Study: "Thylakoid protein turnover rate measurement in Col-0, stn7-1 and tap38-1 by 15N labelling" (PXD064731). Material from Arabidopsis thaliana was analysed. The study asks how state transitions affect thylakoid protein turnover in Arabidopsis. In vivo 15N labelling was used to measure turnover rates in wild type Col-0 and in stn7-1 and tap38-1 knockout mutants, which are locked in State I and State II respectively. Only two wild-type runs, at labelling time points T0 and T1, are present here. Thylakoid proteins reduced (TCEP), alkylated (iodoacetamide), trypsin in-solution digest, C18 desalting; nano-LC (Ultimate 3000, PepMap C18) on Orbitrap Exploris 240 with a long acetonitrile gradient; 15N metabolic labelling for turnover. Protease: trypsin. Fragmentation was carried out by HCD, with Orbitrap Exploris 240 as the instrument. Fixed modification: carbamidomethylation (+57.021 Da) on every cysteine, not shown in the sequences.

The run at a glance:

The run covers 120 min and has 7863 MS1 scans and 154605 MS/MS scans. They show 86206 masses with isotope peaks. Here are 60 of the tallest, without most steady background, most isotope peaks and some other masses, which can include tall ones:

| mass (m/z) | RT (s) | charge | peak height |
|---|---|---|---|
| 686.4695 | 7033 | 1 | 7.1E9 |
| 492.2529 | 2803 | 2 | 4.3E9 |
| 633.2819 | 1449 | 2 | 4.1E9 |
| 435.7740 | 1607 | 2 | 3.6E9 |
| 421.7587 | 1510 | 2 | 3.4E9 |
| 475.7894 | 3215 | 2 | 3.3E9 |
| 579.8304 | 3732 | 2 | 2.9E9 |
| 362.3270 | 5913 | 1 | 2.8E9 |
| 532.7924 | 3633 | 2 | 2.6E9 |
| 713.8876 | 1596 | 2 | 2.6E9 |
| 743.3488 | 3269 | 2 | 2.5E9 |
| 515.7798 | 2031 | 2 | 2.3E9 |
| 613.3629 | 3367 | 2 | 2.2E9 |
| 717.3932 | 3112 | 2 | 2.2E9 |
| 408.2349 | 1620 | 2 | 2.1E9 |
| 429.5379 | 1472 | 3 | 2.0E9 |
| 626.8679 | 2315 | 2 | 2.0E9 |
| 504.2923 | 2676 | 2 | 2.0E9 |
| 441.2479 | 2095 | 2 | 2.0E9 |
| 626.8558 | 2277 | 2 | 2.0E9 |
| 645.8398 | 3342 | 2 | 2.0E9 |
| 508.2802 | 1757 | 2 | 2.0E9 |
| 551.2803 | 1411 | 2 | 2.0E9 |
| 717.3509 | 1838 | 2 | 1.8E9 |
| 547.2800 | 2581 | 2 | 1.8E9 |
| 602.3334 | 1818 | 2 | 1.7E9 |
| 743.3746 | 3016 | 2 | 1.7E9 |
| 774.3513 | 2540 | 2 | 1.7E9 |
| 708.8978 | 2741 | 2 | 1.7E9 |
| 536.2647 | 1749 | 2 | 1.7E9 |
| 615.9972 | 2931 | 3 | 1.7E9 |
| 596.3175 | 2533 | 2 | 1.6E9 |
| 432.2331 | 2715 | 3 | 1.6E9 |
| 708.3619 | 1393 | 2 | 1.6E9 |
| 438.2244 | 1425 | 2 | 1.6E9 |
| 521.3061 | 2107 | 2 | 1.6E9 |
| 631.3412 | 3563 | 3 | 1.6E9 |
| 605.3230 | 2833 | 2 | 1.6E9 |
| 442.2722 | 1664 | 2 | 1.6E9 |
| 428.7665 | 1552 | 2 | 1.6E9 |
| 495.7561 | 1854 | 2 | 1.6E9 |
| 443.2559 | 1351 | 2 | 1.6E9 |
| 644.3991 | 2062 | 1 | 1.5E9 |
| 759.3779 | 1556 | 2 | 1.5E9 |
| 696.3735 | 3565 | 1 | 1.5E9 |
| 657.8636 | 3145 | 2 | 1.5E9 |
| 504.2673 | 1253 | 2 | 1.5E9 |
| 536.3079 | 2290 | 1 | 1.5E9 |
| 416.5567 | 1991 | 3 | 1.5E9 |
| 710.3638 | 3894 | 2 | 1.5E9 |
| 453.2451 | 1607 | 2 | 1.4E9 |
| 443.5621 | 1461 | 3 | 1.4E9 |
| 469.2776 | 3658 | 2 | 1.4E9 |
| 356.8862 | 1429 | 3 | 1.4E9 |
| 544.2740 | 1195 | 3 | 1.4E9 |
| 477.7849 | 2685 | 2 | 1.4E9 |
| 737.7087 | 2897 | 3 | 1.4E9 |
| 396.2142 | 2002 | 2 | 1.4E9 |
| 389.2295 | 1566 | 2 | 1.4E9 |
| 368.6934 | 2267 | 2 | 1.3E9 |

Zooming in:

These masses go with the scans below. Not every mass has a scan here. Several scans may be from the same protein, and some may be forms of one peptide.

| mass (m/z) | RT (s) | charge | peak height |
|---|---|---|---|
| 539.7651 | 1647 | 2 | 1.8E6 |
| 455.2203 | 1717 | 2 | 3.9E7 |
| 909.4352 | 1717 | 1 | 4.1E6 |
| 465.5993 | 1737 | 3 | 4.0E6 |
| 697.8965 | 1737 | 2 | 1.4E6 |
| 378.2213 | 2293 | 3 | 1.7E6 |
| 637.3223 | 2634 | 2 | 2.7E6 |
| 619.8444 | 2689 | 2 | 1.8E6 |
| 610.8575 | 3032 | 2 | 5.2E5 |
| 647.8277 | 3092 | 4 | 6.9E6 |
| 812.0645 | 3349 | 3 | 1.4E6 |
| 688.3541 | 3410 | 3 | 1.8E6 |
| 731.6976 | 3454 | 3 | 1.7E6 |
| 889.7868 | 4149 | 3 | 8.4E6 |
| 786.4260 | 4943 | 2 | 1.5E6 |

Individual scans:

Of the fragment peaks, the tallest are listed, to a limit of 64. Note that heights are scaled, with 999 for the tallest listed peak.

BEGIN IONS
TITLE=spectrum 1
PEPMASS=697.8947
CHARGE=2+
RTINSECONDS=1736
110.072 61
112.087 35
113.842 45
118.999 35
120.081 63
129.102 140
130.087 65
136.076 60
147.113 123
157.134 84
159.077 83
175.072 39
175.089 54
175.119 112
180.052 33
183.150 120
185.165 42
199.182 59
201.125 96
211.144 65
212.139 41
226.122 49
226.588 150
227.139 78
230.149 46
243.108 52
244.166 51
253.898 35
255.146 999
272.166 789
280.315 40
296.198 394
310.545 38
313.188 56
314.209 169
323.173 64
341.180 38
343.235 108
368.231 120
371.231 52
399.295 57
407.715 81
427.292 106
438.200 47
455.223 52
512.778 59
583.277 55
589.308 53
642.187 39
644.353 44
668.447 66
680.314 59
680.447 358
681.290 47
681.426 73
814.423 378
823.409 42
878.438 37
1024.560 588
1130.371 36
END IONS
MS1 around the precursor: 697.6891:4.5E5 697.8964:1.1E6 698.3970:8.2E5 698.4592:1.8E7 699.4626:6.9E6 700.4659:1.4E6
Possible sequences:
1. TGLVPLPQHAAYK	very high
Labelled peaks:
- y1, 147.113
- y5, 589.308
- y7, 814.423
- y7 2+, 407.715
- y9, 1024.560
- b2, 159.077
- b4, 371.231
- y1-H2O, 129.102
- y1-NH3, 130.087
- a3, 244.166
- a4, 343.235
- internal PLPQHA, 644.353
- H immonium, 110.072
- Y immonium, 136.076

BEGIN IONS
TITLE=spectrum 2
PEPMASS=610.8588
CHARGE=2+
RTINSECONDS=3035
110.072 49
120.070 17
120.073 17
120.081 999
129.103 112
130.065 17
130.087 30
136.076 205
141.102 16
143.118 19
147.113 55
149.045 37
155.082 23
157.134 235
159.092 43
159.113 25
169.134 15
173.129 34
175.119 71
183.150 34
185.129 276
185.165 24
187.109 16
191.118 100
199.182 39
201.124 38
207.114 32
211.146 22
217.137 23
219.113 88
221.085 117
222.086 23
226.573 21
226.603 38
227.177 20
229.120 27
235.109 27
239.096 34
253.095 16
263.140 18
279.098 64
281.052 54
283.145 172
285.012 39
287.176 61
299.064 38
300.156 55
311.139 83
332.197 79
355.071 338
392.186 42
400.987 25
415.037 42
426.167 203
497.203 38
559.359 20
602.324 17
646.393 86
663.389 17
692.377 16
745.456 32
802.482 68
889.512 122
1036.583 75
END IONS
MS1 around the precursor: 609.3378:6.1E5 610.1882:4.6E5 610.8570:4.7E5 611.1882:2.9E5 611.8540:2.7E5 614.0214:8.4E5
Possible sequences:
1. ALFSGVSATVLR	very high
Labelled peaks:
- y1, 175.119
- y5, 559.359
- y6, 646.393
- y7, 745.456
- y8, 802.482
- y9, 889.512
- y10, 1036.583
- b2, 185.129
- b3, 332.197
- a2, 157.134
- internal VS-CO, 159.113
- internal TV-CO, 173.129
- internal VS, 187.109
- internal TV, 201.124
- internal FS-CO, 207.114
- internal FS, 235.109
- F immonium, 120.081

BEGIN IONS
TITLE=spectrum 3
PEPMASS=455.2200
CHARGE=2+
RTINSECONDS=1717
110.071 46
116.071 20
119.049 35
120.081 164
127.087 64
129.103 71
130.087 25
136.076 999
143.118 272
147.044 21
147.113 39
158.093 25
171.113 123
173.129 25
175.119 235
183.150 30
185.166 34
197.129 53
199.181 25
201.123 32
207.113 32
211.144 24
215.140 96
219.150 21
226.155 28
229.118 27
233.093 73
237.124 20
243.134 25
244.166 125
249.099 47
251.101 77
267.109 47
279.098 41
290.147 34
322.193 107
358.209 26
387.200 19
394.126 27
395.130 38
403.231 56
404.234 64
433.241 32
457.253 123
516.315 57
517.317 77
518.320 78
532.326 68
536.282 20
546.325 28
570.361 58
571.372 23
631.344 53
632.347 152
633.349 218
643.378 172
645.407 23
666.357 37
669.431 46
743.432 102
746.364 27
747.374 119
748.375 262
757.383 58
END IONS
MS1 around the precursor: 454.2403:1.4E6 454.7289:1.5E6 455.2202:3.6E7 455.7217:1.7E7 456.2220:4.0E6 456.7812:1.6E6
Possible sequences:
1. YDLDDLR	high
Labelled peaks:
- y1, 175.119
- y3, 403.231
- y5, 631.344
- y6, 746.364
- b2, 279.098
- y1-NH3, 158.093
- a2, 251.101
- Y immonium, 136.076

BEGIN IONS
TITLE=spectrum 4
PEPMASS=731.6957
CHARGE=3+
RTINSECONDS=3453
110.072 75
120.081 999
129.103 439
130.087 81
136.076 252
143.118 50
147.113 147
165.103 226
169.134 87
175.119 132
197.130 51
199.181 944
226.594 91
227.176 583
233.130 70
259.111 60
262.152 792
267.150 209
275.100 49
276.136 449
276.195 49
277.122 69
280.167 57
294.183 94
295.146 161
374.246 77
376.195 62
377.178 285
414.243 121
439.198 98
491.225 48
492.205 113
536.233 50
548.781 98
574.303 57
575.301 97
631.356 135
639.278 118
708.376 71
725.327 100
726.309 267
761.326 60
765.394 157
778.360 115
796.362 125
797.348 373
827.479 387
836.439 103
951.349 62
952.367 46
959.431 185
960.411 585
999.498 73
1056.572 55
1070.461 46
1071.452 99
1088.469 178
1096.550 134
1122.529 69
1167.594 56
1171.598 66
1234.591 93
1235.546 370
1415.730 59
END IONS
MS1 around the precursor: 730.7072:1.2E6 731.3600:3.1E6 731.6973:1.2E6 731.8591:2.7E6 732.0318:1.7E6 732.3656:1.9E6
Possible sequences:
1. KFEAMGNPFDGDKFTTLFK	high
Labelled peaks:
- y1, 147.113
- y2, 294.183
- y9, 1056.572
- y10, 1171.598
- y12, 1415.730
- y12 2+, 708.376
- y13 2+, 765.394
- b7, 778.360
- y1-H2O, 129.103
- y1-NH3, 130.087
- b5-H2O 2+, 295.146
- b7-NH3, 761.326
- F immonium, 120.081

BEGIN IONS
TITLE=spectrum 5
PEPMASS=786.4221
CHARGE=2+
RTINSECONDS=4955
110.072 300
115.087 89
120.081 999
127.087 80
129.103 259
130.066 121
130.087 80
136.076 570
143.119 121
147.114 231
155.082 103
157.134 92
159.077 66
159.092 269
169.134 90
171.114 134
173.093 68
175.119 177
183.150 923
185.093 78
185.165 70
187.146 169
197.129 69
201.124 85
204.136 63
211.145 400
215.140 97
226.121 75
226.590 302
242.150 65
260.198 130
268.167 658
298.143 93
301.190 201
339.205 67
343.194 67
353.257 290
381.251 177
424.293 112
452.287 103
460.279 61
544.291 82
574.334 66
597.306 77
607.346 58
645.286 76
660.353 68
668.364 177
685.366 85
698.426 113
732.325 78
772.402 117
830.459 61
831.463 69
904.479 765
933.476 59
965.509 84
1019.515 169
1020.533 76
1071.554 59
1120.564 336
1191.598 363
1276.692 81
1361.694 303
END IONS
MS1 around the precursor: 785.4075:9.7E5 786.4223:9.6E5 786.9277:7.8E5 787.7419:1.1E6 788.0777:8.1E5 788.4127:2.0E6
Possible sequences:
1. LPIGM[Oxidation]VPAGTGNGMIK	very low
2. LPIGMVPAGTGNGM[Oxidation]IK	very low
The doubt is over which residue is modified.
Labelled peaks for the first candidate:
- y1, 147.114
- y2, 260.198
- y12, 1191.598
- y14, 1361.694
- b2, 211.145
- b4, 381.251
- y1-H2O, 129.103
- y1-NH3, 130.087
- a2, 183.150
- a4, 353.257
- internal PAG, 226.121
- internal PIG, 268.167

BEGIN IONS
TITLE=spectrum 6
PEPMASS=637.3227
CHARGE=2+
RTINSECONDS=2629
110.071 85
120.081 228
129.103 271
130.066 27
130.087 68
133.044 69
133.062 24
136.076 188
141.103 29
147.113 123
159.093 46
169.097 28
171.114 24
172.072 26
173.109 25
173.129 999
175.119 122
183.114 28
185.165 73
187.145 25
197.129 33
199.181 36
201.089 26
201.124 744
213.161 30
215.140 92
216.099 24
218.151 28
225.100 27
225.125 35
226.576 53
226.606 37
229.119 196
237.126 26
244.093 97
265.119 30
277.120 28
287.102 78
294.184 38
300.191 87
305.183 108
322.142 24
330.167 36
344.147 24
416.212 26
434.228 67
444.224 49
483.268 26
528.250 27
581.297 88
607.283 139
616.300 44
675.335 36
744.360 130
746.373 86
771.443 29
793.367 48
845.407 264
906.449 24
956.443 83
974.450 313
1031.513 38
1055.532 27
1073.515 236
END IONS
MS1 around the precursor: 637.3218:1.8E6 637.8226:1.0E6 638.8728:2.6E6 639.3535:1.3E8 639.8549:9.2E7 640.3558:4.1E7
Possible sequences:
1. SLVETYFESAK	very high
Labelled peaks:
- y1, 147.113
- y2, 218.151
- y3, 305.183
- y4, 434.228
- y5, 581.297
- y6, 744.360
- y7, 845.407
- y8, 974.450
- y9, 1073.515
- b2, 201.124
- b3, 300.191
- y1-H2O, 129.103
- y1-NH3, 130.087
- y4-H2O, 416.212
- y8-H2O, 956.443
- b2-H2O, 183.114
- b6-H2O, 675.335
- a2, 173.129
- internal LV-CO, 185.165
- internal LV, 213.161
- internal VE, 229.119
- internal TY-CO, 237.126
- internal TY, 265.119
- internal FE, 277.120
- internal VET, 330.167
- F immonium, 120.081
- Y immonium, 136.076

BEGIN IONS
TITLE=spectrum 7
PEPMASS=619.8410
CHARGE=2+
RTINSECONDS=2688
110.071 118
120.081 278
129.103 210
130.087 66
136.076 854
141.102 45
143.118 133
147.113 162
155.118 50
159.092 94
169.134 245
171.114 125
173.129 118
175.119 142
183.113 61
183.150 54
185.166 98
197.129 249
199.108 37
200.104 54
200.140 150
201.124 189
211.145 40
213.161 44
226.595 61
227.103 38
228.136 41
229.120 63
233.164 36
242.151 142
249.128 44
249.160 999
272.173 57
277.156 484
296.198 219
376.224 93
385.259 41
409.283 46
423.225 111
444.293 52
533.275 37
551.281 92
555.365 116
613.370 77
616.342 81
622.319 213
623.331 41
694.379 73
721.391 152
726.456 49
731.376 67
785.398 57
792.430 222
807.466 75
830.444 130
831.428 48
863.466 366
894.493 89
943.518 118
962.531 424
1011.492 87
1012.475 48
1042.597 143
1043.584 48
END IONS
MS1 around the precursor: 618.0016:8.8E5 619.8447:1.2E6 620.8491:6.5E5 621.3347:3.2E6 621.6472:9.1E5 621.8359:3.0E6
Possible sequences:
1. YIVAAVAQFEK	very high
Labelled peaks:
- y1, 147.113
- y3, 423.225
- y4, 551.281
- y5, 622.319
- y6, 721.391
- y7, 792.430
- y8, 863.466
- y9, 962.531
- b2, 277.156
- b3, 376.224
- y1-H2O, 129.103
- y1-NH3, 130.087
- y4-H2O, 533.275
- a2, 249.160
- internal VA-CO, 143.118
- internal VA, 171.114
- internal IV-CO, 185.166
- internal AQ, 200.104
- internal IV, 213.161
- internal VAA, 242.151
- F immonium, 120.081
- Y immonium, 136.076

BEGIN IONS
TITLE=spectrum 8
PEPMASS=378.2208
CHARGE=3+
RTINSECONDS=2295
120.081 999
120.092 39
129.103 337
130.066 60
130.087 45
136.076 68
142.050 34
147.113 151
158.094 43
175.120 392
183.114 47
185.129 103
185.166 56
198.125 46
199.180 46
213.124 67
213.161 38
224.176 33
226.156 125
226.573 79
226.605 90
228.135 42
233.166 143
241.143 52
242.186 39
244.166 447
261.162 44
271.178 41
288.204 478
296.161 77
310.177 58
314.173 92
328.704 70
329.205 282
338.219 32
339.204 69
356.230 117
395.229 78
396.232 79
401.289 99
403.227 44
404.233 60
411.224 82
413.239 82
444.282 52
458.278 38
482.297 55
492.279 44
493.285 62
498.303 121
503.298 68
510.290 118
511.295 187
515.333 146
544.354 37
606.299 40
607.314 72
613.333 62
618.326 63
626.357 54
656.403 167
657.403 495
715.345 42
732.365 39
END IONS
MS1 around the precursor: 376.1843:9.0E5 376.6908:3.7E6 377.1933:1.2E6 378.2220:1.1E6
Possible sequences:
1. KLNFDNLLR	very high
Labelled peaks:
- y1, 175.120
- y2, 288.204
- y3, 401.289
- y4, 515.333
- b2, 242.186
- b3, 356.230
- b4, 503.298
- b5, 618.326
- b6, 732.365
- y1-NH3, 158.094
- y2-NH3, 271.178
- y4-NH3, 498.303
- y5-NH3, 613.333
- b2-H2O, 224.176
- b3-H2O, 338.219
- b3-NH3, 339.204
- b6-NH3, 715.345
- F immonium, 120.081

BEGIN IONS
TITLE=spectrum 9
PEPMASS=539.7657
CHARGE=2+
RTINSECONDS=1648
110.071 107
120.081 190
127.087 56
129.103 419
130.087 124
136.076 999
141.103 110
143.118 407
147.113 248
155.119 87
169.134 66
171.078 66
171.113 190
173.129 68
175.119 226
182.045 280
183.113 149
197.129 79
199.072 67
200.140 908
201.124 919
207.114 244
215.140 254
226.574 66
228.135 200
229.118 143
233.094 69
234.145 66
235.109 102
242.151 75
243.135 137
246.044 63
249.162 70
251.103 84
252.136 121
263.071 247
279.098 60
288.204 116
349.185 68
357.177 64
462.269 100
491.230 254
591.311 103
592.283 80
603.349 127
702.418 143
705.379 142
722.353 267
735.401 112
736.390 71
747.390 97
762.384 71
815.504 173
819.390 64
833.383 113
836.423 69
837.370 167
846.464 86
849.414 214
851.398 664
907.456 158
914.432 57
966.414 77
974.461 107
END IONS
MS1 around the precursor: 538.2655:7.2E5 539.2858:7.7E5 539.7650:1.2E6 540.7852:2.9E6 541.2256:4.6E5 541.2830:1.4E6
Possible sequences:
1. NIEMEISSR	very high
Labelled peaks:
- y1, 175.119
- y3, 349.185
- y4, 462.269
- y5, 591.311
- y6, 722.353
- y7, 851.398
- b2, 228.135
- b3, 357.177
- y7-H2O, 833.383
- a2, 200.140

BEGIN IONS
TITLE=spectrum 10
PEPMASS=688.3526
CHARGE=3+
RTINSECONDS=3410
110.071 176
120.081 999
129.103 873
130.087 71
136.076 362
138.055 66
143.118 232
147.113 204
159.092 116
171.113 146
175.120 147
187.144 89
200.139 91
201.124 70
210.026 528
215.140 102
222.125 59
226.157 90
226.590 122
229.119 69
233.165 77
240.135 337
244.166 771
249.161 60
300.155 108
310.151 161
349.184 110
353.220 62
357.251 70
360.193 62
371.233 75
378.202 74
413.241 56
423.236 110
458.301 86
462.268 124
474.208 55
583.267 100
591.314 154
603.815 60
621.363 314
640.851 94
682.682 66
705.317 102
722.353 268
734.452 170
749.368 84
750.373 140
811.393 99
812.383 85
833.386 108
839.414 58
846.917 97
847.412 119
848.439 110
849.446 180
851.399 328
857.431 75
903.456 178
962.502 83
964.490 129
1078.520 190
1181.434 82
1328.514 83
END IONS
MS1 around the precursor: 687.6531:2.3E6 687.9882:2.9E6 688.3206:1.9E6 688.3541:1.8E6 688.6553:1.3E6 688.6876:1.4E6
Relative to scan 9, this peptide measures about 984.52 Da heavier. Recurring here: that scan's y1, y3, y4, y5, y6 and y7.
Possible sequences:
1. EKLDEELKNIEMEISSR	very high
Labelled peaks:
- y1, 175.120
- y3, 349.184
- y4, 462.268
- y5, 591.314
- y6, 722.353
- y7, 851.399
- y8, 964.490
- y9, 1078.520
- y10 2+, 603.815
- y14 2+, 846.917
- y15 2+, 903.456
- b3, 371.233
- b7, 857.431
- y6-NH3, 705.317
- y7-H2O, 833.386
- b2-H2O, 240.135
- b3-H2O, 353.220
- b7-H2O, 839.414
- p-NH3 3+, 682.682
- y14 2+ 13C, 847.412
Probably mixed in: GLELLVSEGESIK (2+, m/z 687.38): y1 147.113, b2 171.113, b3 300.155, b4 413.241, y7 749.368, y8 848.439

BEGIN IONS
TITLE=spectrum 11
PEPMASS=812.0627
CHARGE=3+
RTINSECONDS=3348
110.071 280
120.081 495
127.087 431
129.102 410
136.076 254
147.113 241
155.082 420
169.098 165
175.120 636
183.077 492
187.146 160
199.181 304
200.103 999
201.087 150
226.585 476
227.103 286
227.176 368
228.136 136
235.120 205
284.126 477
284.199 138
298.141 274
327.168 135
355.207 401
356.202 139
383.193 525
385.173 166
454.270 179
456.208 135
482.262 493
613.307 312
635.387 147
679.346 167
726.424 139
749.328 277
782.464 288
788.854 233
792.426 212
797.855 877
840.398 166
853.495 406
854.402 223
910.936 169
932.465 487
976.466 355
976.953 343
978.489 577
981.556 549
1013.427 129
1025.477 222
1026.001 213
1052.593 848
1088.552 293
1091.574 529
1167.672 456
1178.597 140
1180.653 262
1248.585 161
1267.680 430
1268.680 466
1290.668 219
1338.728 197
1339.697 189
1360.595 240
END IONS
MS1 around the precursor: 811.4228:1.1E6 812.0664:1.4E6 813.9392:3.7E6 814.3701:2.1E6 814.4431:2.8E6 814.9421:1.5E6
Possible sequences:
1. KNQNQICWIWQKVSSENDR selected as M+1	low
2. KN[Deamidated]QNQICWIWQKVSSENDR	very low
A deamidated peptide is hard to tell from a heavier isotope of the unmodified one.
Labelled peaks for the first candidate:
- y1, 175.120
- y13 2+, 854.402
- y14 2+, 910.936
- b5, 613.307

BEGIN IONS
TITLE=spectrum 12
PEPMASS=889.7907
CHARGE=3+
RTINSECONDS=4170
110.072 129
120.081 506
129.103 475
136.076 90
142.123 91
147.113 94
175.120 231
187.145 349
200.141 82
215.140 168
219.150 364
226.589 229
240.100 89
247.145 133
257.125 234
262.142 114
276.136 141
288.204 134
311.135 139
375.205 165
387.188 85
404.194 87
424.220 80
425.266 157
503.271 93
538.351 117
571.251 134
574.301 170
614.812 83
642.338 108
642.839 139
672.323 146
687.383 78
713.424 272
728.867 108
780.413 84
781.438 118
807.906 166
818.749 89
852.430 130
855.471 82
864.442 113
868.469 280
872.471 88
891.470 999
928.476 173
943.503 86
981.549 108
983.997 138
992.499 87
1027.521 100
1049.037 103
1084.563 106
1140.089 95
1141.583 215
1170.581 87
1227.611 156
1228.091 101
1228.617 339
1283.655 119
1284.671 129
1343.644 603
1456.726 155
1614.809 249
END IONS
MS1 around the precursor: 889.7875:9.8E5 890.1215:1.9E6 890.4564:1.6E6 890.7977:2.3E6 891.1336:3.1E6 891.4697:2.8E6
Possible sequences:
1. GAGAIAGAIGAAVGNPADVAMVRMQADGR	low
2. GDLTPAQTLDLLCTKNYLM[Oxidation]VDIR selected as M+1	very low
The evidence is split between these peptides.
Labelled peaks for the first candidate:
- y1, 175.120
- b4, 257.125

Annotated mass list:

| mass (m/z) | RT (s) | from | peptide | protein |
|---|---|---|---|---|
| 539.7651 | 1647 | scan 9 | NIEMEISSR | At3g28290 |
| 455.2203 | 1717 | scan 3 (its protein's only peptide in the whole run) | YDLDDLR | F17A17.13 (rests on one peptide) |
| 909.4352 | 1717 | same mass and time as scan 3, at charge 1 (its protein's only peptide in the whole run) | YDLDDLR | F17A17.13 (rests on one peptide) |
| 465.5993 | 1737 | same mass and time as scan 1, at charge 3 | TGLVPLPQHAAYK | At3g28290 |
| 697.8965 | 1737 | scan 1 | TGLVPLPQHAAYK | At3g28290 |
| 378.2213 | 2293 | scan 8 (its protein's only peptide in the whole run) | KLNFDNLLR | hypothetical protein (A0A7G2DWJ7) (rests on one peptide) |
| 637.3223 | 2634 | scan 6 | SLVETYFESAK | At3g28290 |
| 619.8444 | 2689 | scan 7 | YIVAAVAQFEK | At3g28290 |
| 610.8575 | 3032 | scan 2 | ALFSGVSATVLR | PUMP5 |
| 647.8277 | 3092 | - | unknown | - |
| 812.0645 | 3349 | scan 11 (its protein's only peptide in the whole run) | KNQNQICWIWQKVSSENDR selected as M+1 (only a guess) | NMT1, if the peptide is right (rests on one peptide) |
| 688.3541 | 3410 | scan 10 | EKLDEELKNIEMEISSR | At3g28290 |
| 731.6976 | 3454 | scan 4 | KFEAMGNPFDGDKFTTLFK | At3g28290 |
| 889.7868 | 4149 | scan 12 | GAGAIAGAIGAAVGNPADVAMVRMQADGR (uncertain) | PUMP5, if the peptide is right |
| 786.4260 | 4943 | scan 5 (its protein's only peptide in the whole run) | LPIGM[Oxidation]VPAGTGNGMIK (only a guess) | SPHK2, if the peptide is right (rests on one peptide) |

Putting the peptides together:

- Scans 1, 4, 6, 7, 9 and 10: 6 peptides of UPF0496 protein At3g28290 (At3g28290, P0DI78). These scans cover residues 52-64, 96-106, 128-138, 160-178 and 196-212 of its 385 residues.